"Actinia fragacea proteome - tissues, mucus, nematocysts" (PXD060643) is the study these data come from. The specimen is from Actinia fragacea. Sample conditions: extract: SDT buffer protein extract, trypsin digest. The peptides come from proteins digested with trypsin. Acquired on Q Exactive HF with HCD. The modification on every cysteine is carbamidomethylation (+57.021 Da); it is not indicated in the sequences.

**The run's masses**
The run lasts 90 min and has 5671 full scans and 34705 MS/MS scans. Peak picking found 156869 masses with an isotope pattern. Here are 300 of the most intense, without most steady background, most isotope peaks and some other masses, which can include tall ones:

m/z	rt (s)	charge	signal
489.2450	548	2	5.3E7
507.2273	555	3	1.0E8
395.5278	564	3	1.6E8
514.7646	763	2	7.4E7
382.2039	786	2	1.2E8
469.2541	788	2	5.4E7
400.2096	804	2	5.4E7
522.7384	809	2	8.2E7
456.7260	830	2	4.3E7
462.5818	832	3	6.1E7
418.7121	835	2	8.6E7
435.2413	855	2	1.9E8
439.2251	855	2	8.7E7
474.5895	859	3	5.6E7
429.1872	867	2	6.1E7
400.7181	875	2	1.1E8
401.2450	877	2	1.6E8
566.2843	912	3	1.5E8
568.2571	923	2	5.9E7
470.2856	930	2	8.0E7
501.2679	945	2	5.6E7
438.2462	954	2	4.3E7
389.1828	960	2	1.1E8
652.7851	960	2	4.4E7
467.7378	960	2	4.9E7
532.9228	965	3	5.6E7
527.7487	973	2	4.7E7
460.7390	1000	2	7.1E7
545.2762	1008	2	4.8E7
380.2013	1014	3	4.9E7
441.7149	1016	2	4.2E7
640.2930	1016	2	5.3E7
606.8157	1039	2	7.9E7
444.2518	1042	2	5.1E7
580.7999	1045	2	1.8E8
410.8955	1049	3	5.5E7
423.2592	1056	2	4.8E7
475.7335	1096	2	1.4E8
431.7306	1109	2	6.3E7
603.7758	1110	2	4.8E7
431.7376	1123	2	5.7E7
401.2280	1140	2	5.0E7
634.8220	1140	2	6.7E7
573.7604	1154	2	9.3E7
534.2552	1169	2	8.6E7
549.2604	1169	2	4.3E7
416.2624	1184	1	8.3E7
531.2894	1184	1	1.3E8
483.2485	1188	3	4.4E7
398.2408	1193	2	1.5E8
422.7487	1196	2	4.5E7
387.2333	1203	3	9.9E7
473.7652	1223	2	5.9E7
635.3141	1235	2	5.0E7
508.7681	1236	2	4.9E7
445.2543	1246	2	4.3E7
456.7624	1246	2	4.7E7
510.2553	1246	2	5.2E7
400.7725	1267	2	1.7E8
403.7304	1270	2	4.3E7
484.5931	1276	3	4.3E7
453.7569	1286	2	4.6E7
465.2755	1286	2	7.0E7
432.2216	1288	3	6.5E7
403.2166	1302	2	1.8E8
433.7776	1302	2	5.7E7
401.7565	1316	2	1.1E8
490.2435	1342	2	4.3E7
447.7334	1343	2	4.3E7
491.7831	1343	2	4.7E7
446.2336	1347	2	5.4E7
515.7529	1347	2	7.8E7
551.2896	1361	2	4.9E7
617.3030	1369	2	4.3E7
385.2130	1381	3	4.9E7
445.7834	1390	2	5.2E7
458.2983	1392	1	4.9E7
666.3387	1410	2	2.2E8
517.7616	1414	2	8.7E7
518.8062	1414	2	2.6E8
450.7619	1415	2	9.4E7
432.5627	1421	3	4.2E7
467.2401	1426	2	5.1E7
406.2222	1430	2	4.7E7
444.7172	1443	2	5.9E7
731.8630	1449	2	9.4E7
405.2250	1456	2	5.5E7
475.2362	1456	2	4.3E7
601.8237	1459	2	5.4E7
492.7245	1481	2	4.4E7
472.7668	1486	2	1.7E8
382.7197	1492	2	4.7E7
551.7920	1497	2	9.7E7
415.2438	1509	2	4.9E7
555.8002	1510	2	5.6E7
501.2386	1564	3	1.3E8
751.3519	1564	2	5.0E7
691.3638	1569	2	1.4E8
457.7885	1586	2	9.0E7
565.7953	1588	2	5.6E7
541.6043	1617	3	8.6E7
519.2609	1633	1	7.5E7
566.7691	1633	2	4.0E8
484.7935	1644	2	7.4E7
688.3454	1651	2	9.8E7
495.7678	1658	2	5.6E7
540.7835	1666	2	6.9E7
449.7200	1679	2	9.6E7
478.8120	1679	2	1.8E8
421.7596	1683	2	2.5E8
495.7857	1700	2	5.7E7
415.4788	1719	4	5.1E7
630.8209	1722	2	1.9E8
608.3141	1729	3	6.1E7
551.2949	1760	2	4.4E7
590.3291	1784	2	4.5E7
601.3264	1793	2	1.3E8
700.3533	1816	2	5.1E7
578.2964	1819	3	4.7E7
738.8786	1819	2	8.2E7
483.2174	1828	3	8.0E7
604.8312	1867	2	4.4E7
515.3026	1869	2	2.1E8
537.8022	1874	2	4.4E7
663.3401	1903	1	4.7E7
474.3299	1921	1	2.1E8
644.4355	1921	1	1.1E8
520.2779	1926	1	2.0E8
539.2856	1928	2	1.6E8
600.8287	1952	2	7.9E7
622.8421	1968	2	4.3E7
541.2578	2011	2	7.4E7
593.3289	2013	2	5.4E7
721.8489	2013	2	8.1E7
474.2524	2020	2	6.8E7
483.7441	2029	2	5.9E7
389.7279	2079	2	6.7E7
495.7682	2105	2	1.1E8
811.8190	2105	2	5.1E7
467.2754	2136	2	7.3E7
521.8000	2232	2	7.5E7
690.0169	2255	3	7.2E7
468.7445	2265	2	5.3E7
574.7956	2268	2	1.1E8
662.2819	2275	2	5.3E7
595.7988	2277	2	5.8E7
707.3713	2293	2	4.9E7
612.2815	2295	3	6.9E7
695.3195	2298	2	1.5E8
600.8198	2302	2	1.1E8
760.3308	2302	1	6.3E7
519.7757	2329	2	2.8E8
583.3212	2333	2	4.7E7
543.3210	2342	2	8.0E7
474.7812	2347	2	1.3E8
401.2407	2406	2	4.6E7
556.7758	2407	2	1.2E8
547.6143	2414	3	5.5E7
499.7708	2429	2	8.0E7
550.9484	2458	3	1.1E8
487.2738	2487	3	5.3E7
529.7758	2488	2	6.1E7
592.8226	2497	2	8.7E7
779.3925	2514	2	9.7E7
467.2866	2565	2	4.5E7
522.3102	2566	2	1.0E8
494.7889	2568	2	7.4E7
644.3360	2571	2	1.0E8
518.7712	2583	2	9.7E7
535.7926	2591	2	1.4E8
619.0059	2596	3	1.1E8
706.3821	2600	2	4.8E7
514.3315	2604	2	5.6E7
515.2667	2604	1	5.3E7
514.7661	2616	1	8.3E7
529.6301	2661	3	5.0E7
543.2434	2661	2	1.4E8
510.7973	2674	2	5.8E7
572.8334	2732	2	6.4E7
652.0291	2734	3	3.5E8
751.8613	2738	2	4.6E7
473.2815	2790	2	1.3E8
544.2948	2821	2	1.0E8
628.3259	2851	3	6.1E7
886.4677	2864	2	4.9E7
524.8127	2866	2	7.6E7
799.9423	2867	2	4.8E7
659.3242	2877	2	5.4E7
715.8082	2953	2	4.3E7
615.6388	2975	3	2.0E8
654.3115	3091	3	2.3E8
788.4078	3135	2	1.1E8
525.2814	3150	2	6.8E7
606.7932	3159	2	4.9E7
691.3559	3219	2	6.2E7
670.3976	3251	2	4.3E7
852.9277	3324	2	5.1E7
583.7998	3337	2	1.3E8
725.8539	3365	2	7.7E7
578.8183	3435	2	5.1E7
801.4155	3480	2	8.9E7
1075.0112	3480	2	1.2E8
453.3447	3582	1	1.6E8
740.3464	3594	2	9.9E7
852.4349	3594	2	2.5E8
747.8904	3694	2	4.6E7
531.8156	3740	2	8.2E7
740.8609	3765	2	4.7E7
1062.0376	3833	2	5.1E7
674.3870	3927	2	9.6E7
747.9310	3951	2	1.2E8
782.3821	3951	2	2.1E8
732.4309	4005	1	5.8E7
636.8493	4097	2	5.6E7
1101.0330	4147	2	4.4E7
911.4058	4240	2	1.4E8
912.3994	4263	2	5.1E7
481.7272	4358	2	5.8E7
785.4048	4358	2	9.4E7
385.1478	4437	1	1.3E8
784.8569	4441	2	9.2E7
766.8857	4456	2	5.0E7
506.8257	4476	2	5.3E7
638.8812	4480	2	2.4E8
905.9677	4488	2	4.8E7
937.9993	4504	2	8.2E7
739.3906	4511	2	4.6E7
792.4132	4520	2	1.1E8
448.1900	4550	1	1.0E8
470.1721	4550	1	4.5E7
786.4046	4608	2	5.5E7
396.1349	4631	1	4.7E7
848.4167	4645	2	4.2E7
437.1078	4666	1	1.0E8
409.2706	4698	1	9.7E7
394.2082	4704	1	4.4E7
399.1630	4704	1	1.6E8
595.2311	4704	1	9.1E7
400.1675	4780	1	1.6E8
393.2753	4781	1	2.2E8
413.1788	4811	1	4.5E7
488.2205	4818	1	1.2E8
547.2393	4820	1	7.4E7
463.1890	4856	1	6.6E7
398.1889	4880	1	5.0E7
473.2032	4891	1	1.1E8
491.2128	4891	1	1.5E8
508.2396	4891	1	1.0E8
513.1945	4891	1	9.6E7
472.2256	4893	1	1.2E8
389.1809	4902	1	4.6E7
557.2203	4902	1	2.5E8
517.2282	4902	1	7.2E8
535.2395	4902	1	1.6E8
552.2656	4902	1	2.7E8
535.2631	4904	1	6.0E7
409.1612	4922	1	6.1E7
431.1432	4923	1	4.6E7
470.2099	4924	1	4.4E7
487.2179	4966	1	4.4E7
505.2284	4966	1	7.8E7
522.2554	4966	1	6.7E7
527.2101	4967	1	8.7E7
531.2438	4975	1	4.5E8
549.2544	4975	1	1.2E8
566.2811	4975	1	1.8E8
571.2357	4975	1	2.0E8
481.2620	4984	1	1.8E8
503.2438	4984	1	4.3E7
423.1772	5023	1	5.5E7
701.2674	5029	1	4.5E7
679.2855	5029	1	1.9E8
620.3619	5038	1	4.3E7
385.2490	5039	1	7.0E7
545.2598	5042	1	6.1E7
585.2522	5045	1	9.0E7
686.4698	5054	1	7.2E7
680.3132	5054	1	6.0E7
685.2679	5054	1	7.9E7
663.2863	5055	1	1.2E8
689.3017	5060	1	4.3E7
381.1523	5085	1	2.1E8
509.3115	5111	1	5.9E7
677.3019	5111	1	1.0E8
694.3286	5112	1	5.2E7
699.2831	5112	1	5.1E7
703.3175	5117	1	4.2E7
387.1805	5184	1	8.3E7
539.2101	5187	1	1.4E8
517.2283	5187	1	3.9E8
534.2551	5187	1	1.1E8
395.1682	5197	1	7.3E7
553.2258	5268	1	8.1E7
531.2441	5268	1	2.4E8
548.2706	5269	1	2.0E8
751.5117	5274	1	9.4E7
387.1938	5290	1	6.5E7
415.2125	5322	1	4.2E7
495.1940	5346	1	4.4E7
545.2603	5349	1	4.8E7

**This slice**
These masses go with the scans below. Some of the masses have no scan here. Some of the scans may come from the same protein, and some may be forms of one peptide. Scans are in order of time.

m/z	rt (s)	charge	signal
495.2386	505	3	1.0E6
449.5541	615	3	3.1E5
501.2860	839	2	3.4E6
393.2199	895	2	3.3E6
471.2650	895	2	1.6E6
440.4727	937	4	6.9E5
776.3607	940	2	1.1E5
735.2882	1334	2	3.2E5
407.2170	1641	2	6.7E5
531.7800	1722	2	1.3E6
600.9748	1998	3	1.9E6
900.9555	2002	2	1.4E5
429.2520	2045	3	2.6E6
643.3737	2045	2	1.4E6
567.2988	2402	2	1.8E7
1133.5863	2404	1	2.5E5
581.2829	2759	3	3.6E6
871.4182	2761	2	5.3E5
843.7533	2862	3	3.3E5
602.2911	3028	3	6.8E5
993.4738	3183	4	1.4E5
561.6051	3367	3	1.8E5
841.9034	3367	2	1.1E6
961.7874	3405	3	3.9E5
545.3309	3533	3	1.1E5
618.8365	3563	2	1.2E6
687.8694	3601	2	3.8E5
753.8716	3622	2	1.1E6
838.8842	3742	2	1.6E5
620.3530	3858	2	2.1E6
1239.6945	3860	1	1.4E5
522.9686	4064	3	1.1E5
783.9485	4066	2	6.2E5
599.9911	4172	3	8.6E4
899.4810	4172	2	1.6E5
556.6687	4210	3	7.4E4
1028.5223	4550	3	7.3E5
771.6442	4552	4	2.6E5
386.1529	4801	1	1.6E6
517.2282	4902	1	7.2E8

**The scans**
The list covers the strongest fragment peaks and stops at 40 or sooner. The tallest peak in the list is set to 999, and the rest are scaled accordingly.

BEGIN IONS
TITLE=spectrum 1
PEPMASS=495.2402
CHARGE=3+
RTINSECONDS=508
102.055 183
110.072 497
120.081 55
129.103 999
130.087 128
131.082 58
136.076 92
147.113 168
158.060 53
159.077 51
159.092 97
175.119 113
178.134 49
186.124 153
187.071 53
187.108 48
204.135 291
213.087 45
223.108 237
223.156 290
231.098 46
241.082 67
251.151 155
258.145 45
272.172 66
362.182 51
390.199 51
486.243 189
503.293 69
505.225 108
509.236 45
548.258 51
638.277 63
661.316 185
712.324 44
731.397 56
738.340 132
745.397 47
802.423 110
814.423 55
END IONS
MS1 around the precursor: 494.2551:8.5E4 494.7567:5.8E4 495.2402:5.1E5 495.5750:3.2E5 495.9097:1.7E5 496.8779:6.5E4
Likeliest peptide: HIEEEGKGVDADGK, probability 99%
Protein: Phosphoglycerate kinase (LOC116299999, A0A6P8IBD6, Actinia tenebrosa)
What each peak is: y1 at 147.11, y2 at 204.14, y4 at 390.20, y5 at 505.23, y7 at 661.32, b2 at 251.15, b4 at 509.24, b5 at 638.28, y1-H2O at 129.10, y1-NH3 at 130.09, y2-H2O at 186.12, y2-NH3 at 187.11, b3-H2O at 362.18, a2 at 223.16, imm. E at 102.06, imm. H at 110.07

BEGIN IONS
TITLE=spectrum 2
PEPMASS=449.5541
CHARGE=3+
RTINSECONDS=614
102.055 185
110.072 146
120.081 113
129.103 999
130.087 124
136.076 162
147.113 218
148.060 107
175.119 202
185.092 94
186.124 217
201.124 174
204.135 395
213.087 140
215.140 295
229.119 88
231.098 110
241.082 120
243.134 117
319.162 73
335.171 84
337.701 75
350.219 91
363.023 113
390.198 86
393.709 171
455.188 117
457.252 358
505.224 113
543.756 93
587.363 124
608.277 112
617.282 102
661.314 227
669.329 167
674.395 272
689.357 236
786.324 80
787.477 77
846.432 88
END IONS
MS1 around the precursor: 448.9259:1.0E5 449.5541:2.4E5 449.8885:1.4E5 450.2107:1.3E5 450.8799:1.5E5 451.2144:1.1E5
Compared with scan 1, the neutral mass is about 137.06 Da lighter. Shared peaks include scan 1's y1, y2, y4, y5 and y7.
Likeliest peptide: IEEEGKGVDADGK, probability 99%
Protein: Phosphoglycerate kinase (LOC116299999, A0A6P8IBD6, Actinia tenebrosa)
What each peak is: y1 at 147.11, y2 at 204.14, y3 at 319.16, y4 at 390.20, y5 at 505.22, y7 at 661.31, y9 at 846.43, y12 2+ at 617.28, b2 at 243.13, y1-H2O at 129.10, y1-NH3 at 130.09, y2-H2O at 186.12, y11-H2O 2+ at 543.76, y12-H2O 2+ at 608.28, a2 at 215.14, imm. E at 102.06

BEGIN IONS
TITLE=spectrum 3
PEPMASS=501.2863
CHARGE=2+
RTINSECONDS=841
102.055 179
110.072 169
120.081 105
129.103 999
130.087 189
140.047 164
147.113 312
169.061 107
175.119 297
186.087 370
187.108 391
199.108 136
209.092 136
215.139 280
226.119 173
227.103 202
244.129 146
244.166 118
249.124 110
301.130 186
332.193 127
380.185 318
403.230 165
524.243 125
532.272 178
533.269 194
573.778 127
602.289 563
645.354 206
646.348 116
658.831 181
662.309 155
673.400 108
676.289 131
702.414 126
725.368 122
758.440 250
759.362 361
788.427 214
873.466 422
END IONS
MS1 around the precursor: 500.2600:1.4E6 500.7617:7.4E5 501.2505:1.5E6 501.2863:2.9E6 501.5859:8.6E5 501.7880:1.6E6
Likeliest peptide: KDLLEANAK, probability 99%
Protein: Malate dehydrogenase (LOC116288374, A0A6P8HEL0, Actinia tenebrosa)
What each peak is: y1 at 147.11, y3 at 332.19, y4 at 403.23, y5 at 532.27, y6 at 645.35, y7 at 758.44, y8 at 873.47, b2 at 244.13, y1-H2O at 129.10, y1-NH3 at 130.09, b2-H2O at 226.12, b2-NH3 at 227.10, imm. E at 102.06

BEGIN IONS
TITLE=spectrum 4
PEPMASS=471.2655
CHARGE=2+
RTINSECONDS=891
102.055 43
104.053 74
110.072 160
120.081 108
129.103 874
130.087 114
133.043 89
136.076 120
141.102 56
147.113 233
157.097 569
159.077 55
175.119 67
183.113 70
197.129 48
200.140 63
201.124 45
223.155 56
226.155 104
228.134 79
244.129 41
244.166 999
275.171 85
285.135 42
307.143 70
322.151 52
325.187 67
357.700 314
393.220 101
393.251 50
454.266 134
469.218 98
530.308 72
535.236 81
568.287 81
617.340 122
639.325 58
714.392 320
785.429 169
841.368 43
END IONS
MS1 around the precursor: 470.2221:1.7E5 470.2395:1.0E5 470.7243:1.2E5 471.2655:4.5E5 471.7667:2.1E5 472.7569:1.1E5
Likeliest peptide: GVAPSHFVK, probability 99%
Protein: 40S ribosomal protein S19-like (LOC116295567, A0A6P8HV75, Actinia tenebrosa)
What each peak is: y1 at 147.11, y3 at 393.25, y4 at 530.31, y5 at 617.34, y6 at 714.39, y6 2+ at 357.70, y7 at 785.43, y7 2+ at 393.22, b2 at 157.10, b3 at 228.13, b4 at 325.19, y1-NH3 at 130.09, a2 at 129.10, a3 at 200.14, HF internal at 285.14, PSH internal at 322.15, PSHF internal at 469.22, PSHFV internal at 568.29, imm. H at 110.07, imm. F at 120.08

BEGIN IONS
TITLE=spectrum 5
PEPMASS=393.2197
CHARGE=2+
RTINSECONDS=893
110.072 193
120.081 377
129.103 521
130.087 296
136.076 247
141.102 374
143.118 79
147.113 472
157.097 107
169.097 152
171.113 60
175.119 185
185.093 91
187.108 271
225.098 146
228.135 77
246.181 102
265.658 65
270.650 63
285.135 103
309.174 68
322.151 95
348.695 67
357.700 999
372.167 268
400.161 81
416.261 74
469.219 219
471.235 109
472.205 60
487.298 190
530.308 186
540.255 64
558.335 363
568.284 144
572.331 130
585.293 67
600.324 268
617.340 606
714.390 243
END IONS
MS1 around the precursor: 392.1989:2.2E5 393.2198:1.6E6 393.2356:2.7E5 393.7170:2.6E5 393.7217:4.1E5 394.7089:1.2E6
Against scan 4, this peptide measures about 156.09 Da lighter. The two peak together, so the shorter may have broken off the longer in the ion source. Shared peaks include that scan's y1, y4, y5, y6 and y6 2+. Shifted by that mass: that scan's b4 to 169.10 (b2 here).
Likeliest peptide: APSHFVK, probability 95%
Protein: 40S ribosomal protein S19-like (LOC116295567, A0A6P8HV75, Actinia tenebrosa)
What each peak is: y1 at 147.11, y2 at 246.18, y4 at 530.31, y4 2+ at 265.66, y5 at 617.34, y5 2+ at 309.17, y6 at 714.39, y6 2+ at 357.70, b2 at 169.10, b5 at 540.26, y1-H2O at 129.10, y1-NH3 at 130.09, y6-H2O 2+ at 348.70, a2 at 141.10, a3 at 228.14, PS-CO internal at 157.10, PS internal at 185.09, SH internal at 225.10, HF internal at 285.14, PSH internal at 322.15, SHF internal at 372.17, PSHF internal at 469.22, SHFV internal at 471.24, PSHFV internal at 568.28, imm. H at 110.07, imm. F at 120.08

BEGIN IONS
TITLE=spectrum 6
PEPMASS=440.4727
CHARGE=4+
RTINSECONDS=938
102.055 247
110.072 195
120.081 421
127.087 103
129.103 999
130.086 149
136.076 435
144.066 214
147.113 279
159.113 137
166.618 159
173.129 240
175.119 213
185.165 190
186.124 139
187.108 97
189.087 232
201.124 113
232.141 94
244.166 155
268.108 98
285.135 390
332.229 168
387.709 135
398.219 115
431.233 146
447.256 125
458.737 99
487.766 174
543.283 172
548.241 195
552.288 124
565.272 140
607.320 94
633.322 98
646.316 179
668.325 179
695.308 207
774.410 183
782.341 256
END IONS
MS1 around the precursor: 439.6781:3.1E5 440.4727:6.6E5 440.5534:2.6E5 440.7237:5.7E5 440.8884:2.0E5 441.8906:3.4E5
Likeliest peptide: FHIEEEGKGVDADGKK, probability 99%
Protein: Phosphoglycerate kinase (LOC116299999, A0A6P8IBD6, Actinia tenebrosa)
What each peak is: y1 at 147.11, y3 at 332.23, y3 2+ at 166.62, y4 at 447.26, y6 at 633.32, y10 2+ at 487.77, y11 2+ at 552.29, b2 at 285.14, b3 at 398.22, y1-H2O at 129.10, y1-NH3 at 130.09, y11-H2O 2+ at 543.28, imm. E at 102.06, imm. H at 110.07, imm. F at 120.08

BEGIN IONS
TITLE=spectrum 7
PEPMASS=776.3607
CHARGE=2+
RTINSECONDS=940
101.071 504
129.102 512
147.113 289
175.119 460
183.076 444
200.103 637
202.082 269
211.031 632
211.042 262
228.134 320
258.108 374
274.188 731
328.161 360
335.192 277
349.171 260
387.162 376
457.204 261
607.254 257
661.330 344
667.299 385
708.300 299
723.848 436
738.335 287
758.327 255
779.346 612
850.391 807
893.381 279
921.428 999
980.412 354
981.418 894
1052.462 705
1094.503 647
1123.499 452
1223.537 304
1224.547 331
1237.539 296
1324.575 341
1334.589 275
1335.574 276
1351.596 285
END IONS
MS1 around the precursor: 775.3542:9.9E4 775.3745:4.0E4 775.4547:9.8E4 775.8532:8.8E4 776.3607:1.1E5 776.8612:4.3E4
Likeliest peptide: INSNAMAASTNQDSK, probability 99%
Protein: Double-stranded RNA-binding protein Staufen homolog 2-like (LOC116286494, A0A6P8GZE2, Actinia tenebrosa)
What each peak is: y1 at 147.11, y3 at 349.17, y7 at 779.35, y8 at 850.39, y9 at 921.43, y10 at 1052.46, y11 at 1123.50, y12 at 1237.54, y13 at 1324.58, b2 at 228.13, y1-H2O at 129.10, NSNA internal at 387.16, imm. Q at 101.07

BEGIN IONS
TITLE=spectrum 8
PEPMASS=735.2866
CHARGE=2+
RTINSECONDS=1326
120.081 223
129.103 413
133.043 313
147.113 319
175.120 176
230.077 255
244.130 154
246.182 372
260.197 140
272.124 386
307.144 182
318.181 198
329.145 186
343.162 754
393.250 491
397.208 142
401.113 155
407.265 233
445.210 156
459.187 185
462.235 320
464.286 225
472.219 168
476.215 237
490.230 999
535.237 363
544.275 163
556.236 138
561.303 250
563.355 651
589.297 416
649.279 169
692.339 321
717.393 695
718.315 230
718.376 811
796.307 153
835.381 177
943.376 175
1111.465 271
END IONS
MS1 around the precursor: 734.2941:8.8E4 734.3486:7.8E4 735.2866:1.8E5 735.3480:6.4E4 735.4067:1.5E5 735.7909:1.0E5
Likeliest peptide: EECSESVNPMCK, probability 90%
Protein: Uncharacterized protein LOC116300916 (LOC116300916, A0A6P8IGB3, Actinia tenebrosa)
What each peak is: y1 at 147.11, y2 at 307.14, y4 at 535.24, y5 at 649.28, y7 at 835.38, y1-H2O at 129.10, b3-H2O at 401.11, imm. C(cam) at 133.04

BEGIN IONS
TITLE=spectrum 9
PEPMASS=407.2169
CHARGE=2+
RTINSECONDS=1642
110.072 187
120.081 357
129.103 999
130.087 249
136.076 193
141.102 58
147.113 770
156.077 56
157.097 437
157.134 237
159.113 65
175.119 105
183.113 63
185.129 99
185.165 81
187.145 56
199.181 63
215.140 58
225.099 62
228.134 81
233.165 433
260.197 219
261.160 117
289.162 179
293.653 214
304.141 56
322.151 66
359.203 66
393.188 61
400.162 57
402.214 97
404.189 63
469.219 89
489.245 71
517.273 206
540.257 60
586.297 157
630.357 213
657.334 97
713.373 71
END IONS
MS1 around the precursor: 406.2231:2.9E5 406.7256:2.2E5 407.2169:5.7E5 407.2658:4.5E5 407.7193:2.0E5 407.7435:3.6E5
Against scan 4, the neutral mass is about 128.10 Da lighter. The peaks in common include scan 4's b2 and b3. Shifted by that mass, divided by the ion's charge: scan 4's y4 to 402.21 (y3 here), y5 to 489.25 (y4 here), y6 to 586.30 (y5 here), y6 2+ to 293.65 (y5 2+ here), y7 to 657.33 (y6 here).
Likeliest peptide: GVAPSHFV, probability 95%
Protein: 40S ribosomal protein S19-like (LOC116295567, A0A6P8HV75, Actinia tenebrosa)
What each peak is: y3 at 402.21, y4 at 489.25, y5 at 586.30, y5 2+ at 293.65, y6 at 657.33, b2 at 157.10, b3 at 228.13, a2 at 129.10, PSH-H2O internal at 304.14, PSH internal at 322.15, APSH internal at 393.19, PSHF internal at 469.22, imm. H at 110.07, imm. F at 120.08

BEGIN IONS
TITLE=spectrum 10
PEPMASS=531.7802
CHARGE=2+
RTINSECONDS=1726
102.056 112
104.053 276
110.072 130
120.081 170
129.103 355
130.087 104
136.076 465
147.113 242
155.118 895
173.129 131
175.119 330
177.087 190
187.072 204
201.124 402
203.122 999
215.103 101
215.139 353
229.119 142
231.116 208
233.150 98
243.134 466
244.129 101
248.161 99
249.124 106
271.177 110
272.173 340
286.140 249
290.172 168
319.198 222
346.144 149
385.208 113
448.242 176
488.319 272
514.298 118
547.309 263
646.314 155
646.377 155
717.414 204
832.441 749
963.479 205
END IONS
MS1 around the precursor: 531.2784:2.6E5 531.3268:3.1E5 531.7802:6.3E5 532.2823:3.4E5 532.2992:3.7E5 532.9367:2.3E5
Likeliest peptide: VMDAVVEATK, probability 99%
Protein: Phosphoglycerate kinase (LOC116299999, A0A6P8IBD6, Actinia tenebrosa)
What each peak is: y1 at 147.11, y2 at 248.16, y3 at 319.20, y4 at 448.24, y5 at 547.31, y6 at 646.38, y7 at 717.41, y8 at 832.44, y9 at 963.48, b2 at 231.12, b3 at 346.14, y1-H2O at 129.10, y1-NH3 at 130.09, a2 at 203.12, DAV internal at 286.14, DAVV internal at 385.21, imm. E at 102.06, imm. M at 104.05

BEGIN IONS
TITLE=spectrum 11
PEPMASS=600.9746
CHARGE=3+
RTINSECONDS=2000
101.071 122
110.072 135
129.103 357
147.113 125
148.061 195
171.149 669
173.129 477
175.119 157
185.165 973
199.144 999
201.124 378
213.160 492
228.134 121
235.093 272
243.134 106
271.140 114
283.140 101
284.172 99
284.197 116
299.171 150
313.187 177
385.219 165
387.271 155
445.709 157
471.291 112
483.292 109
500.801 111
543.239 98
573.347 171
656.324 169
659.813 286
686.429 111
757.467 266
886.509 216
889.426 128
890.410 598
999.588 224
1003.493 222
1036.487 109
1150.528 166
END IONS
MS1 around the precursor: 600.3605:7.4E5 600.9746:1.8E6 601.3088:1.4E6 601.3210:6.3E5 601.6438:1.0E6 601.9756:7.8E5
Likeliest peptide: LVVGNPANTNCYITHK, probability 90%
Protein: Malate dehydrogenase (LOC116288374, A0A6P8HEL0, Actinia tenebrosa)
What each peak is: y1 at 147.11, y2 at 284.17, y3 at 385.22, y8 at 1036.49, y9 at 1150.53, y11 2+ at 659.81, b2 at 213.16, b5 at 483.29, y1-H2O at 129.10, a2 at 185.17, VGN internal at 271.14, NPA internal at 283.14, imm. H at 110.07

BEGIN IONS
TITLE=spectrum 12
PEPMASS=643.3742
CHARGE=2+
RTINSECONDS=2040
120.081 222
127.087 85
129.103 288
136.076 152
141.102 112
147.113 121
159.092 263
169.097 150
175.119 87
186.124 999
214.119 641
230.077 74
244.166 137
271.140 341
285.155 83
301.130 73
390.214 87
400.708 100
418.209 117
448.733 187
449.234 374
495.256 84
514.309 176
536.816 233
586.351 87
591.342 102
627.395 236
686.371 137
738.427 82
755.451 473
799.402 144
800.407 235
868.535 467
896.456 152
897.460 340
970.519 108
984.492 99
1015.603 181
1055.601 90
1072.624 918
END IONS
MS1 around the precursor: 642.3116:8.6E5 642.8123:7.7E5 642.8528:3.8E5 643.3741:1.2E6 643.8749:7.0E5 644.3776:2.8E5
Likeliest peptide: NVGFIQLNRPK, probability 99%
Protein: Enoyl-CoA hydratase, mitochondrial (LOC116298439, A0A6P8IBE5, Actinia tenebrosa)
What each peak is: y1 at 147.11, y2 at 244.17, y4 at 514.31, y5 at 627.40, y6 at 755.45, y7 at 868.54, y8 at 1015.60, y9 at 1072.62, y9 2+ at 536.82, y10 2+ at 586.35, b2 at 214.12, b3 at 271.14, b4 at 418.21, y1-H2O at 129.10, y6-NH3 at 738.43, y9-NH3 at 1055.60, a2 at 186.12, a4 at 390.21, imm. F at 120.08

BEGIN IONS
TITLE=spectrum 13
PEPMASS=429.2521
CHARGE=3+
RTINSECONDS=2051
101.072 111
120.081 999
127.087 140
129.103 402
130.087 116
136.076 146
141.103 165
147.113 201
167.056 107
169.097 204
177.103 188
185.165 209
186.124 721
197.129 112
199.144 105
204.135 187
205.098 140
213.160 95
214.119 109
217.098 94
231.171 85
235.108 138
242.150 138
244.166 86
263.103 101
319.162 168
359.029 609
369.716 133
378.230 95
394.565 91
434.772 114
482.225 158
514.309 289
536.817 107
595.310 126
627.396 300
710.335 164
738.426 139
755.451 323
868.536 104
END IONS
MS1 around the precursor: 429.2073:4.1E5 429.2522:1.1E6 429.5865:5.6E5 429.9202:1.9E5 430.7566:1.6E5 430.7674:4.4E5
The same neutral mass as scan 12, at another charge and at about the same time. Recurring here: that scan's b2, y1, y2, y4, y5, y6, y7 and y9 2+.
Likeliest peptide: NVGFIQLNRPK, probability 99%
Protein: Enoyl-CoA hydratase, mitochondrial (LOC116298439, A0A6P8IBE5, Actinia tenebrosa)
What each peak is: y1 at 147.11, y2 at 244.17, y4 at 514.31, y5 at 627.40, y6 at 755.45, y6 2+ at 378.23, y7 at 868.54, y7 2+ at 434.77, y9 2+ at 536.82, b2 at 214.12, y1-H2O at 129.10, y1-NH3 at 130.09, y6-NH3 at 738.43, y6-NH3 2+ at 369.72, a2 at 186.12, GF-CO internal at 177.10, GF internal at 205.10, IQ internal at 242.15, imm. Q at 101.07, imm. F at 120.08

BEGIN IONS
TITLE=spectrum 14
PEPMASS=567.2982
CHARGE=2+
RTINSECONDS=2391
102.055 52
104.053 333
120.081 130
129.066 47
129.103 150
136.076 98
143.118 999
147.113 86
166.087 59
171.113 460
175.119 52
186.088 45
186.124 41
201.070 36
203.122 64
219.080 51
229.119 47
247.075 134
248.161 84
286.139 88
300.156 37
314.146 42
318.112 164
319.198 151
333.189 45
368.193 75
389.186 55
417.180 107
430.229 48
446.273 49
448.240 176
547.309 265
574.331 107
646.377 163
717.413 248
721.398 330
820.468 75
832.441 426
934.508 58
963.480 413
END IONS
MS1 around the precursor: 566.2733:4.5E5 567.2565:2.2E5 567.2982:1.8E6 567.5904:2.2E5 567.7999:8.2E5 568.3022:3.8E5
Against scan 10, this peptide measures about 71.04 Da heavier. Shared peaks include that scan's y2, y3, y4, y5, y6, y7, y8 and y9. Shifted by that mass: scan 10's b3 to 417.18 (b4 here).
Likeliest peptide: AVMDAVVEATK, probability 99%
Protein: Phosphoglycerate kinase (LOC116299999, A0A6P8IBD6, Actinia tenebrosa)
What each peak is: y1 at 147.11, y2 at 248.16, y3 at 319.20, y4 at 448.24, y5 at 547.31, y6 at 646.38, y7 at 717.41, y8 at 832.44, y9 at 963.48, b2 at 171.11, b4 at 417.18, y1-H2O at 129.10, y4-H2O at 430.23, a2 at 143.12, a4 at 389.19, MD-CO internal at 219.08, VE internal at 229.12, MD internal at 247.08, DAV internal at 286.14, VEA internal at 300.16, MDA internal at 318.11, imm. E at 102.06, imm. M at 104.05

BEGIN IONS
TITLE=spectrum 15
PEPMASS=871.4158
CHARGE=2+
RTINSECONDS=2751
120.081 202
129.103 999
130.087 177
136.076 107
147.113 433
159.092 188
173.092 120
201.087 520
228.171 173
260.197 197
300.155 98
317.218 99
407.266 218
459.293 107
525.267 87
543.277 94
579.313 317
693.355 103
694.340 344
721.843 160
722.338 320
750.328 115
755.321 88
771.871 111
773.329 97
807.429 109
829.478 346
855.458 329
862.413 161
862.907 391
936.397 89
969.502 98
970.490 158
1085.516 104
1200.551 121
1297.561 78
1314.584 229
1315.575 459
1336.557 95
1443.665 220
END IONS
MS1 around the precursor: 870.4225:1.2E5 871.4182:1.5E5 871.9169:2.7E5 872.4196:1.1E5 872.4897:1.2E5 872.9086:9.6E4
Likeliest peptide: EAVKDDDYLNGDFIK, probability 99%
Protein: Malate dehydrogenase (LOC116288374, A0A6P8HEL0, Actinia tenebrosa)
What each peak is: y1 at 147.11, y2 at 260.20, y3 at 407.27, y5 at 579.31, y6 at 693.36, y8 at 969.50, y11 at 1314.58, y12 2+ at 721.84, b2 at 201.09, b3 at 300.16, b5 at 543.28, b7 at 773.33, b8 at 936.40, y1-H2O at 129.10, y1-NH3 at 130.09, y11-NH3 at 1297.56, b5-H2O at 525.27, b7-H2O at 755.32, a2 at 173.09, precursor-H2O 2+ at 862.41, precursor-NH3 2+ at 862.91, VK internal at 228.17, imm. F at 120.08, imm. Y at 136.08

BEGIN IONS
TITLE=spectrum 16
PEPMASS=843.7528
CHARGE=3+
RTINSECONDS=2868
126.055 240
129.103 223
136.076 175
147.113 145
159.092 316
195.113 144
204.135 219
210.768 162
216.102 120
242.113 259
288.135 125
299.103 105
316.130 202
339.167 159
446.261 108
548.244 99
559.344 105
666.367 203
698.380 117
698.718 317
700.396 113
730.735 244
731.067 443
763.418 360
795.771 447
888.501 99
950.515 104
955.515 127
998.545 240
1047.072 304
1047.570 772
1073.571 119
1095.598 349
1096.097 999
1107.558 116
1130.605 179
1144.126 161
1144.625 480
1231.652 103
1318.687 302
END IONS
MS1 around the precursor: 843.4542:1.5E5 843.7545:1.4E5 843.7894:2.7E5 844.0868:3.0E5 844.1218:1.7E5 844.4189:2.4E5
Likeliest peptide: WETEDKVSHVSTGGGASLELLEGK, probability 90%
Protein: Phosphoglycerate kinase (LOC116299999, A0A6P8IBD6, Actinia tenebrosa)
What each peak is: y1 at 147.11, y2 at 204.14, y4 at 446.26, y5 at 559.34, y8 at 888.50, y12 at 1130.61, y13 at 1231.65, y14 at 1318.69, y22 2+ at 1107.56, b2 at 316.13, y1-H2O at 129.10, y10-H2O at 998.55, b9-NH3 2+ at 548.24, a2 at 288.14, imm. W at 159.09

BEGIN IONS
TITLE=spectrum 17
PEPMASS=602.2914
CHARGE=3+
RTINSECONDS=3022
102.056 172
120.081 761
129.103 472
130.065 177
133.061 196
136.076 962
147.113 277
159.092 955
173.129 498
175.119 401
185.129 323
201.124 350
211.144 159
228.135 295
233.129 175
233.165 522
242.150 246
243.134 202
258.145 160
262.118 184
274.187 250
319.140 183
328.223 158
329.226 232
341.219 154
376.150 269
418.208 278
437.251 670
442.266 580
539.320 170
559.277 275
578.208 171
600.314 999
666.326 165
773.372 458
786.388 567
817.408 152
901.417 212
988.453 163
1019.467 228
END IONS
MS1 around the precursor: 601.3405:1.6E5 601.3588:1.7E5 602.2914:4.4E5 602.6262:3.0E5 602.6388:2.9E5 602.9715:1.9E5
Likeliest peptide: KELAPYDSDWYYVR, probability 99%
Protein: 40S ribosomal protein S19-like (LOC116295567, A0A6P8HV75, Actinia tenebrosa)
What each peak is: y1 at 175.12, y2 at 274.19, y3 at 437.25, y4 at 600.31, y5 at 786.39, y6 at 901.42, y7 at 988.45, b2 at 258.15, b4 at 442.27, b5 at 539.32, b7 at 817.41, b9 at 1019.47, LA internal at 185.13, EL internal at 243.13, PYD internal at 376.15, PYDSD internal at 578.21, imm. E at 102.06, imm. Y at 136.08, imm. W at 159.09

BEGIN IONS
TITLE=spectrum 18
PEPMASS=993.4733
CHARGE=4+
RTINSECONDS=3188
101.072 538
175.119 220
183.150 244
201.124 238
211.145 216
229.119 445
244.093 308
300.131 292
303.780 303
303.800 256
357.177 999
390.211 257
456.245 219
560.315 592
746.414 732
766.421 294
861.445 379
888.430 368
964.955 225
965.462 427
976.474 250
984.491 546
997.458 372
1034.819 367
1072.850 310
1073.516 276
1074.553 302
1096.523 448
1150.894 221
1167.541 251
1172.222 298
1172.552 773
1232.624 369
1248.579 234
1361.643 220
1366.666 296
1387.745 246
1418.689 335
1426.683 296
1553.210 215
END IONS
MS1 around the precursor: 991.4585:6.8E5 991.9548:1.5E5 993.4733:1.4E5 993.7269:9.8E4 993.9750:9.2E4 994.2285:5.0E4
Likeliest peptide: IDQVNNAIIWGNHSSTQYPDVN(+0.98)HGTVTM(+15.99)NGSEVSIR, probability 65% / IDQVNNAIIWGNHSSTQ(+0.98)YPDVNHGTVTM(+15.99)NGSEVSIR, probability 5% / another sequence or form, probability 30%
Protein: Malate dehydrogenase (LOC116288374, A0A6P8HEL0, Actinia tenebrosa), if the peptide is right
What each peak is, taking the likeliest candidate: y1 at 175.12, y8 at 861.45, y13 at 1366.67, y18 2+ at 965.46, y23 2+ at 1248.58, y27 3+ at 997.46, y29 3+ at 1072.85, y30 3+ at 1096.52, y32 3+ at 1172.55, b2 at 229.12, b3 at 357.18, b4 at 456.25, a2 at 201.12, NNA internal at 300.13, imm. Q at 101.07

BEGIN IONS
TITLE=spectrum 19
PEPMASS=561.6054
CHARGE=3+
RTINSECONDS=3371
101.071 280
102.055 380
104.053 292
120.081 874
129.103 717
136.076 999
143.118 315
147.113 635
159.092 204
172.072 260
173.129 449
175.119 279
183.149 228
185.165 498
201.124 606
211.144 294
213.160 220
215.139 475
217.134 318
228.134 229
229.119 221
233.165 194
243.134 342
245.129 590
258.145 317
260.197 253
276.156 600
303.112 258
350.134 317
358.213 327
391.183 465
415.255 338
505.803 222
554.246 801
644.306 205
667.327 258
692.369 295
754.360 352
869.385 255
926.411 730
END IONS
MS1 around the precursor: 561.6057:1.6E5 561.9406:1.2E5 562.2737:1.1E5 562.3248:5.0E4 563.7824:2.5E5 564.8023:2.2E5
Likeliest peptide: VLNGMEIGDSLYDEK, probability 99%
Protein: Phosphoglycerate kinase (LOC116299999, A0A6P8IBD6, Actinia tenebrosa)
What each peak is: y1 at 147.11, y2 at 276.16, y3 at 391.18, y4 at 554.25, y5 at 667.33, y6 at 754.36, y7 at 869.39, y8 at 926.41, b2 at 213.16, b6 at 644.31, y1-H2O at 129.10, y2-H2O at 258.15, a2 at 185.17, NG internal at 172.07, SL-CO internal at 173.13, SL internal at 201.12, EI-CO internal at 215.14, LN internal at 228.13, EI internal at 243.13, NGM internal at 303.11, imm. E at 102.06, imm. M at 104.05, imm. Y at 136.08

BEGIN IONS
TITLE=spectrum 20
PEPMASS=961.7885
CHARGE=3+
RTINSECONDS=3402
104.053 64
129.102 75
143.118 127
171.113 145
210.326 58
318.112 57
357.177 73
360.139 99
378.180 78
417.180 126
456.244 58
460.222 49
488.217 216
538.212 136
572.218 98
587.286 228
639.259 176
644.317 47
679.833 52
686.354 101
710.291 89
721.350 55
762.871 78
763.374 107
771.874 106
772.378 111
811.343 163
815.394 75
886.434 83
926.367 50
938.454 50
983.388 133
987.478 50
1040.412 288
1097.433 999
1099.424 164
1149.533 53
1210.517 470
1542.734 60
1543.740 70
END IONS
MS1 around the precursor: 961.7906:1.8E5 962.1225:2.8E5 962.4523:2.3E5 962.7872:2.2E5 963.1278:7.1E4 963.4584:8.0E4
Likeliest peptide: AVMDAVVEATKN(+0.98)GATTIIGGGDTATCCAK, probability 35% / another sequence or form, probability 65%
Protein: Phosphoglycerate kinase (LOC116299999, A0A6P8IBD6, Actinia tenebrosa), if the peptide is right
What each peak is: y3 at 378.18, y4 at 538.21, y5 at 639.26, y6 at 710.29, y7 at 811.34, y8 at 926.37, y9 at 983.39, y10 at 1040.41, y11 at 1097.43, y12 at 1210.52, b2 at 171.11, b4 at 417.18, b5 at 488.22, b6 at 587.29, b7 at 686.35, b8 at 815.39, b9 at 886.43, b10 at 987.48, b13 2+ at 644.32, b14 2+ at 679.83, y1-H2O at 129.10, b15-H2O 2+ at 721.35, b16-H2O at 1542.73, b16-NH3 at 1543.74, b16-H2O 2+ at 771.87, a2 at 143.12, a5 at 460.22, MDA internal at 318.11, imm. M at 104.05, b16-H2O 2+ isotope at 772.38

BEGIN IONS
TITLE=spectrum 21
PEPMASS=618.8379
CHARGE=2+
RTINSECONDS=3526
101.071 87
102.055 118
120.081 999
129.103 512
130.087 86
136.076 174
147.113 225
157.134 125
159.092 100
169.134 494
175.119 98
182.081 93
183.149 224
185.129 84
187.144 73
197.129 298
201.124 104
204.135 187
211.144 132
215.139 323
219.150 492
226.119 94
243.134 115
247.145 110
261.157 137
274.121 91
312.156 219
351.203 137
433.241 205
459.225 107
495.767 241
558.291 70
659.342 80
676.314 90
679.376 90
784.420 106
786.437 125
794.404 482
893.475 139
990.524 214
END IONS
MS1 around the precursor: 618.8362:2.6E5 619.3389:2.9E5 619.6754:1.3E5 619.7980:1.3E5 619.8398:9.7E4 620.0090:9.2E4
Likeliest peptide: VFPVDFVTANK, probability 99%
Protein: Phosphoglycerate kinase (LOC116299999, A0A6P8IBD6, Actinia tenebrosa)
What each peak is: y1 at 147.11, y2 at 261.16, y4 at 433.24, y6 at 679.38, y7 at 794.40, y8 at 893.48, y9 at 990.52, y9 2+ at 495.77, b2 at 247.15, b5 at 558.29, y1-H2O at 129.10, y1-NH3 at 130.09, a2 at 219.15, PV-CO internal at 169.13, PV internal at 197.13, VT internal at 201.12, PVD internal at 312.16, FPVD internal at 459.23, PVDFVT internal at 659.34, imm. F at 120.08

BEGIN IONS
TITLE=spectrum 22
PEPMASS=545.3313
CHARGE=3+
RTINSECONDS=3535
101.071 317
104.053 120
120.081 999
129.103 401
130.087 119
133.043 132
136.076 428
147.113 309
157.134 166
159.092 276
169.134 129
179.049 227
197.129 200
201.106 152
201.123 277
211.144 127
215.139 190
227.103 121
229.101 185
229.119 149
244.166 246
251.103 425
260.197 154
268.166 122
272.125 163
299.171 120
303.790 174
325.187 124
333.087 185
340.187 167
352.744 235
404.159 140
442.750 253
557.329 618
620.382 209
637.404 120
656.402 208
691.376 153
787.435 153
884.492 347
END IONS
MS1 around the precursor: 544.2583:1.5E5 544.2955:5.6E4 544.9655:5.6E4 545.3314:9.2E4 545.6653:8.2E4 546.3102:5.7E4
Likeliest peptide: QLKPGLLPMVPELAK, probability 90%
Protein: Double-stranded RNA-binding protein Staufen homolog 2-like (LOC116286494, A0A6P8GZE2, Actinia tenebrosa)
What each peak is: y1 at 147.11, y5 at 557.33, y6 at 656.40, y7 at 787.44, y8 at 884.49, y8 2+ at 442.75, b6 at 637.40, y1-H2O at 129.10, y1-NH3 at 130.09, y2-NH3 at 201.12, b6-NH3 at 620.38, a1 at 101.07, PGL internal at 268.17, PEL internal at 340.19, imm. M at 104.05

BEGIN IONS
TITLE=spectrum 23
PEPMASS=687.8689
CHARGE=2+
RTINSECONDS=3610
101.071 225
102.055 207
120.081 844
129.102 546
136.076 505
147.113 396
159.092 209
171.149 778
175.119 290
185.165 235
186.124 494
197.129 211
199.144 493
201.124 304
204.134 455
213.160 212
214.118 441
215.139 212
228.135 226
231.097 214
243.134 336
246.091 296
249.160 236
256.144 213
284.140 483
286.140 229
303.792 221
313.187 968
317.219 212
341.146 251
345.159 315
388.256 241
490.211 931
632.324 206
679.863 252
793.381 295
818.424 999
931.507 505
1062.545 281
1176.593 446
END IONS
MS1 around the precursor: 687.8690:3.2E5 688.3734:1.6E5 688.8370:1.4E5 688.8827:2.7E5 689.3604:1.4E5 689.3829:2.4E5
Likeliest peptide: VVNMLSVEDALGK, probability 99%
Protein: Uncharacterized protein LOC116290055 (LOC116290055, A0A6P8HJX8, Actinia tenebrosa)
What each peak is: y1 at 147.11, y2 at 204.13, y3 at 317.22, y4 at 388.26, y6 at 632.32, y8 at 818.42, y9 at 931.51, y10 at 1062.55, y11 at 1176.59, b2 at 199.14, b3 at 313.19, y1-H2O at 129.10, y2-H2O at 186.12, a2 at 171.15, VNM internal at 345.16, imm. E at 102.06

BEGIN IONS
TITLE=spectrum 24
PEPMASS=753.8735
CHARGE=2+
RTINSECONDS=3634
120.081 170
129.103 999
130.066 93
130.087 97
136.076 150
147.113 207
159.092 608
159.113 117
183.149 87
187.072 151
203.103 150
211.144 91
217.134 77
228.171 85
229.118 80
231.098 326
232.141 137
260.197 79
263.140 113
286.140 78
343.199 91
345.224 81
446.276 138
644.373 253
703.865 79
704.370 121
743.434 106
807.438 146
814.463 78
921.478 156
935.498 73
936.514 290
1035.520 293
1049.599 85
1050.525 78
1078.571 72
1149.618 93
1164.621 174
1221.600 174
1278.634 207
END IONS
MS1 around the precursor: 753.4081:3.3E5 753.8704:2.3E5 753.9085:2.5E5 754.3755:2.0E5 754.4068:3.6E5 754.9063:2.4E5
Likeliest peptide: EGVWNNYGEILGR, probability 99%
Protein: Tolloid-like protein 2 (LOC116299026, A0A6P8IDI1, Actinia tenebrosa)
What each peak is: y2 at 232.14, y3 at 345.22, y6 at 644.37, y7 at 807.44, y8 at 921.48, y9 at 1035.52, y10 at 1221.60, b2 at 187.07, b3 at 286.14, imm. Y at 136.08, imm. W at 159.09

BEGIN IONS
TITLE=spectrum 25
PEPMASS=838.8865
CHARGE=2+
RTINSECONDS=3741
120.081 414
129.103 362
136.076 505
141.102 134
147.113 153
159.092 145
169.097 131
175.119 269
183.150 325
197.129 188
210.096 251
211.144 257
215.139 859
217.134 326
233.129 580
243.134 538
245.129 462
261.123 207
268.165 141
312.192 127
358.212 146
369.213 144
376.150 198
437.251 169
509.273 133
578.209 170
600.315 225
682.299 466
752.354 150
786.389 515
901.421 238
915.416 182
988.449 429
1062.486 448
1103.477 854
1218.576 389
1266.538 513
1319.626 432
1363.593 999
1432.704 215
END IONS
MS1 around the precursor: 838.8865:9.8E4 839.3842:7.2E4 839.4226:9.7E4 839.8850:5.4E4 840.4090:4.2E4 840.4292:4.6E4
Relative to scan 17, the neutral mass is about 128.09 Da lighter. The peaks in common include that scan's y1, y3, y4, y5, y6 and y7.
Likeliest peptide: ELAPYDSDWYYVR, probability 99%
Protein: 40S ribosomal protein S19-like (LOC116295567, A0A6P8HV75, Actinia tenebrosa)
What each peak is: y1 at 175.12, y3 at 437.25, y4 at 600.32, y5 at 786.39, y6 at 901.42, y7 at 988.45, y8 at 1103.48, y9 at 1266.54, y10 at 1363.59, y10 2+ at 682.30, b2 at 243.13, a2 at 215.14, AP-CO internal at 141.10, AP internal at 169.10, PY-CO internal at 233.13, PY internal at 261.12, PYD internal at 376.15, PYDSD internal at 578.21, imm. Y at 136.08, imm. W at 159.09

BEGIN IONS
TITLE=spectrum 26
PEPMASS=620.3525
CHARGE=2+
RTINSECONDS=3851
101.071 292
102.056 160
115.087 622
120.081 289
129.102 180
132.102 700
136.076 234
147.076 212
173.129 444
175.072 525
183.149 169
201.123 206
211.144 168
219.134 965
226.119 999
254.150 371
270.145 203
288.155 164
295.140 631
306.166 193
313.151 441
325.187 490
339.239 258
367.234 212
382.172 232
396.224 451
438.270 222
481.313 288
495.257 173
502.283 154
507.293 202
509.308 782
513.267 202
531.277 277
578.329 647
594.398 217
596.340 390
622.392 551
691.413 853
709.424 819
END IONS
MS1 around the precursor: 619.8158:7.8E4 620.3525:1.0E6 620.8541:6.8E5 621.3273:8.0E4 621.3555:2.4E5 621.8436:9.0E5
Likeliest peptide: LPGVAALSPQSSI, probability 99%
Protein: Phosphoglycerate kinase (LOC116299999, A0A6P8IBD6, Actinia tenebrosa)
What each peak is: y1 at 132.10, y2 at 219.13, y3 at 306.17, y5 at 531.28, b2 at 211.14, b4 at 367.23, b5 at 438.27, b6 at 509.31, b7 at 622.39, b8 at 709.42, y2-H2O at 201.12, y3-H2O at 288.16, y5-H2O at 513.27, b8-H2O at 691.41, a2 at 183.15, a4 at 339.24, a6 at 481.31, a7 at 594.40, SS-CO internal at 147.08, SS internal at 175.07, PQ internal at 226.12, PGV internal at 254.15, SPQ-H2O internal at 295.14, SPQ internal at 313.15, PGVA internal at 325.19, PGVAA internal at 396.22, imm. Q at 101.07

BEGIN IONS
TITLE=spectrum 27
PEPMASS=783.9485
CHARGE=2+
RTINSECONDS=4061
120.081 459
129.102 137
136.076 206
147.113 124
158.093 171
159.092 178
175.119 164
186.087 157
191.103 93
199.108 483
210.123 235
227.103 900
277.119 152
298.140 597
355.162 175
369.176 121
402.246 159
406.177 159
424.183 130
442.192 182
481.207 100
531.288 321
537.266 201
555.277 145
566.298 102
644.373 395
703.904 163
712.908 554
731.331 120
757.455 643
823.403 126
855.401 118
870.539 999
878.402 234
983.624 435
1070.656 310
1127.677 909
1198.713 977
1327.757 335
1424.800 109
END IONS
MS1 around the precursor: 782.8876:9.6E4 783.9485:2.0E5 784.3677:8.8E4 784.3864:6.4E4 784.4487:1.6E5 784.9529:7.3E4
Likeliest peptide: AAPEAGSIILLENLR, probability 99%
Protein: Phosphoglycerate kinase (LOC116299999, A0A6P8IBD6, Actinia tenebrosa)
What each peak is: y1 at 175.12, y3 at 402.25, y4 at 531.29, y5 at 644.37, y6 at 757.46, y7 at 870.54, y8 at 983.62, y9 at 1070.66, y10 at 1127.68, y11 at 1198.71, y12 at 1327.76, y13 at 1424.80, y13 2+ at 712.91, b4 at 369.18, y1-NH3 at 158.09, y13-H2O 2+ at 703.90, PE-CO internal at 199.11, PE internal at 227.10, APE internal at 298.14, PEAG internal at 355.16, PEAGS internal at 442.19, PEAGSI internal at 555.28

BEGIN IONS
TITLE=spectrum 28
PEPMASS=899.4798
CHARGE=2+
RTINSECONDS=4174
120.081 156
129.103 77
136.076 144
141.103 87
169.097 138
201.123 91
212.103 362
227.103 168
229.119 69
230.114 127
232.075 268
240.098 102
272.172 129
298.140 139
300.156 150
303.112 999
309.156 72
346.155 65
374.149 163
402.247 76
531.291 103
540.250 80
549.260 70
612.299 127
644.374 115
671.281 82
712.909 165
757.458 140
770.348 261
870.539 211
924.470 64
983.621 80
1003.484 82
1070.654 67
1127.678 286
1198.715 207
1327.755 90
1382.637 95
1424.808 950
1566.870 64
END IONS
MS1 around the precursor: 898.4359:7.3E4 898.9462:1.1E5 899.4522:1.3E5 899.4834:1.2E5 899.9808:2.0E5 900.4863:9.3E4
Relative to scan 27, this peptide measures about 231.06 Da heavier. Recurring here: that scan's y7, y8, y9, y10, y11, y12, y13 and y13 2+.
Likeliest peptide: ACAAPEAGSIILLENLR, probability 99%
Protein: Phosphoglycerate kinase (LOC116299999, A0A6P8IBD6, Actinia tenebrosa)
What each peak is: y3 at 402.25, y4 at 531.29, y5 at 644.37, y6 at 757.46, y7 at 870.54, y8 at 983.62, y9 at 1070.65, y10 at 1127.68, y11 at 1198.72, y12 at 1327.76, y13 at 1424.81, y13 2+ at 712.91, y15 at 1566.87, b2 at 232.08, b3 at 303.11, b4 at 374.15, b7 at 671.28, a4 at 346.16, AP-CO internal at 141.10, AP internal at 169.10, SI internal at 201.12, PE internal at 227.10, APE internal at 298.14

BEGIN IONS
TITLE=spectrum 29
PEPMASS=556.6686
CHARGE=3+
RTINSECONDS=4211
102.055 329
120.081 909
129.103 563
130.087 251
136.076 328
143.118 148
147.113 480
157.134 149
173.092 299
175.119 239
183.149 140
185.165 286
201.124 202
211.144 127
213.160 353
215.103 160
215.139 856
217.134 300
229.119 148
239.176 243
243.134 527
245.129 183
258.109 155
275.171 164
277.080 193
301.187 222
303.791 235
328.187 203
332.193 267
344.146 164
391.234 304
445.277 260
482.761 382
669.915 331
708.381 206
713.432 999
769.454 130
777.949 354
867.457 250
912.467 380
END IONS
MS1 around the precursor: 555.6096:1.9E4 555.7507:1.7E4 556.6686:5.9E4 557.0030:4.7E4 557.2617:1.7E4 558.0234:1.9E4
Likeliest peptide: LESPVRPFLAILGGAK, probability 90%
Protein: Phosphoglycerate kinase (LOC116299999, A0A6P8IBD6, Actinia tenebrosa)
What each peak is: y1 at 147.11, y3 at 275.17, y4 at 332.19, y5 at 445.28, y13 2+ at 669.92, y14 2+ at 713.43, y15 2+ at 777.95, b2 at 243.13, y1-H2O at 129.10, y1-NH3 at 130.09, y2-NH3 at 201.12, a2 at 215.14, PF-CO internal at 217.13, PF internal at 245.13, imm. E at 102.06, imm. F at 120.08

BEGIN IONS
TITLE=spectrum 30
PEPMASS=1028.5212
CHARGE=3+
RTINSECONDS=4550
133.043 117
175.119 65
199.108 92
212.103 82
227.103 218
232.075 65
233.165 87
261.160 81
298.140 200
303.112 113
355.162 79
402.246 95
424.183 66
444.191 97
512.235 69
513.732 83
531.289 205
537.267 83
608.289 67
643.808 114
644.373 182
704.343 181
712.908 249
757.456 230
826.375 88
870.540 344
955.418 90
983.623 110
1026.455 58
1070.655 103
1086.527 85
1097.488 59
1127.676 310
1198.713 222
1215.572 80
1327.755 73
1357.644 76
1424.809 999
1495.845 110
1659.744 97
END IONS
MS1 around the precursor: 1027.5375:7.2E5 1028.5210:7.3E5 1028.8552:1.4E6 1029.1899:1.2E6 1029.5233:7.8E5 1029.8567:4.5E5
Compared with scan 28, the neutral mass is about 1285.60 Da heavier. Shared peaks include scan 28's y7, y8, y9, y10, y11, y12, y13 and y13 2+. Shifted by that mass: scan 28's b4 to 1659.74 (b16 here).
Likeliest peptide: FLPSCVGPEVEAACAAPEAGSIILLENLR, probability 99%
Protein: Phosphoglycerate kinase (LOC116299999, A0A6P8IBD6, Actinia tenebrosa)
What each peak is: y1 at 175.12, y3 at 402.25, y4 at 531.29, y5 at 644.37, y6 at 757.46, y7 at 870.54, y8 at 983.62, y9 at 1070.66, y10 at 1127.68, y11 at 1198.71, y12 at 1327.76, y13 at 1424.81, y13 2+ at 712.91, y14 at 1495.85, b2 at 261.16, b6 at 704.34, b10 at 1086.53, b11 at 1215.57, b13 at 1357.64, b16 at 1659.74, a2 at 233.17, PE-CO internal at 199.11, PE internal at 227.10, AC internal at 232.08, APE internal at 298.14, AAC internal at 303.11, PEAG internal at 355.16, PSCV internal at 444.19, imm. C(cam) at 133.04

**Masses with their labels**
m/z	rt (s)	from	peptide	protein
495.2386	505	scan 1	HIEEEGKGVDADGK	Phosphoglycerate kinase (A0A6P8IBD6)
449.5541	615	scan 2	IEEEGKGVDADGK	Phosphoglycerate kinase (A0A6P8IBD6)
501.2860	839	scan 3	KDLLEANAK	Malate dehydrogenase (A0A6P8HEL0)
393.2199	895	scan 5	APSHFVK	40S ribosomal protein S19-like (A0A6P8HV75)
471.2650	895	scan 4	GVAPSHFVK	40S ribosomal protein S19-like (A0A6P8HV75)
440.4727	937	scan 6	FHIEEEGKGVDADGKK	Phosphoglycerate kinase (A0A6P8IBD6)
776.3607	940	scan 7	INSNAMAASTNQDSK	Double-stranded RNA-binding protein Staufen homolog 2-like (A0A6P8GZE2)
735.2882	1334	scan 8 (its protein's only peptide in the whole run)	EECSESVNPMCK	Uncharacterized protein LOC116300916 (A0A6P8IGB3) (rests on one peptide)
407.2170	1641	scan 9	GVAPSHFV	40S ribosomal protein S19-like (A0A6P8HV75)
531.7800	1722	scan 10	VMDAVVEATK	Phosphoglycerate kinase (A0A6P8IBD6)
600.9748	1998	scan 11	LVVGNPANTNCYITHK	Malate dehydrogenase (A0A6P8HEL0)
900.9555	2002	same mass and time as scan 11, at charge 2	LVVGNPANTNCYITHK	Malate dehydrogenase (A0A6P8HEL0)
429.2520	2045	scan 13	NVGFIQLNRPK	Enoyl-CoA hydratase, mitochondrial (A0A6P8IBE5)
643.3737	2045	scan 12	NVGFIQLNRPK	Enoyl-CoA hydratase, mitochondrial (A0A6P8IBE5)
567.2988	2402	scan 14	AVMDAVVEATK	Phosphoglycerate kinase (A0A6P8IBD6)
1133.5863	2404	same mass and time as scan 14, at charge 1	AVMDAVVEATK	Phosphoglycerate kinase (A0A6P8IBD6)
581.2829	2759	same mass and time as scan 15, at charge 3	EAVKDDDYLNGDFIK	Malate dehydrogenase (A0A6P8HEL0)
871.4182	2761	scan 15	EAVKDDDYLNGDFIK	Malate dehydrogenase (A0A6P8HEL0)
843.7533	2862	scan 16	WETEDKVSHVSTGGGASLELLEGK	Phosphoglycerate kinase (A0A6P8IBD6)
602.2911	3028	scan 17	KELAPYDSDWYYVR	40S ribosomal protein S19-like (A0A6P8HV75)
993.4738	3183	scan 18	IDQVNNAIIWGNHSSTQYPDVN(+0.98)HGTVTM(+15.99)NGSEVSIR (uncertain)	Malate dehydrogenase (A0A6P8HEL0), if the peptide is right
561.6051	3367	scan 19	VLNGMEIGDSLYDEK	Phosphoglycerate kinase (A0A6P8IBD6)
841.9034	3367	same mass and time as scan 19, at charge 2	VLNGMEIGDSLYDEK	Phosphoglycerate kinase (A0A6P8IBD6)
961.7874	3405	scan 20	AVMDAVVEATKN(+0.98)GATTIIGGGDTATCCAK (only a guess)	Phosphoglycerate kinase (A0A6P8IBD6), if the peptide is right
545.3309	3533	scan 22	QLKPGLLPMVPELAK	Double-stranded RNA-binding protein Staufen homolog 2-like (A0A6P8GZE2)
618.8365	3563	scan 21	VFPVDFVTANK	Phosphoglycerate kinase (A0A6P8IBD6)
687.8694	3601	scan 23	VVNMLSVEDALGK	Uncharacterized protein LOC116290055 (A0A6P8HJX8)
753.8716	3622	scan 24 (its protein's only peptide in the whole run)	EGVWNNYGEILGR	Tolloid-like protein 2 (A0A6P8IDI1) (rests on one peptide)
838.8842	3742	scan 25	ELAPYDSDWYYVR	40S ribosomal protein S19-like (A0A6P8HV75)
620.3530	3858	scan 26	LPGVAALSPQSSI	Phosphoglycerate kinase (A0A6P8IBD6)
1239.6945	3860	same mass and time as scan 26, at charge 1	LPGVAALSPQSSI	Phosphoglycerate kinase (A0A6P8IBD6)
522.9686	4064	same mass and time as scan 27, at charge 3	AAPEAGSIILLENLR	Phosphoglycerate kinase (A0A6P8IBD6)
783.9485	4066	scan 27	AAPEAGSIILLENLR	Phosphoglycerate kinase (A0A6P8IBD6)
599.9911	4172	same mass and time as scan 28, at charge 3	ACAAPEAGSIILLENLR	Phosphoglycerate kinase (A0A6P8IBD6)
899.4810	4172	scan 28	ACAAPEAGSIILLENLR	Phosphoglycerate kinase (A0A6P8IBD6)
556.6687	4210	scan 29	LESPVRPFLAILGGAK	Phosphoglycerate kinase (A0A6P8IBD6)
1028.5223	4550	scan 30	FLPSCVGPEVEAACAAPEAGSIILLENLR	Phosphoglycerate kinase (A0A6P8IBD6)
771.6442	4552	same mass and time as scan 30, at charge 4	FLPSCVGPEVEAACAAPEAGSIILLENLR	Phosphoglycerate kinase (A0A6P8IBD6)
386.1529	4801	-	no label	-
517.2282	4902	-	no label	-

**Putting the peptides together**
- Scans 1, 2, 6, 10, 14, 16, 19, 21, 26, 27, 28, 29 and 30: 13 peptides of Phosphoglycerate kinase (LOC116299999, A0A6P8IBD6, Actinia tenebrosa). These scans cover residues 93-137, 199-214, 245-259, 279-289, 352-362, 381-404 and 406-418 of its 418 residues. Scan 20 may belong here too.
- Scans 3, 11 and 15: 3 peptides of Malate dehydrogenase (LOC116288374, A0A6P8HEL0, Actinia tenebrosa). These scans cover residues 99-107, 127-142 and 211-225 of its 333 residues. Scan 18 may belong here too.
- Scans 4, 5, 9, 17 and 25: 5 peptides of 40S ribosomal protein S19-like (LOC116295567, A0A6P8HV75, Actinia tenebrosa). These scans cover residues 44-57 and 87-95 of its 144 residues.
- Scans 7 and 22: 2 peptides of Double-stranded RNA-binding protein Staufen homolog 2-like (LOC116286494, A0A6P8GZE2, Actinia tenebrosa). These scans cover residues 210-224 and 454-468 of its 625 residues.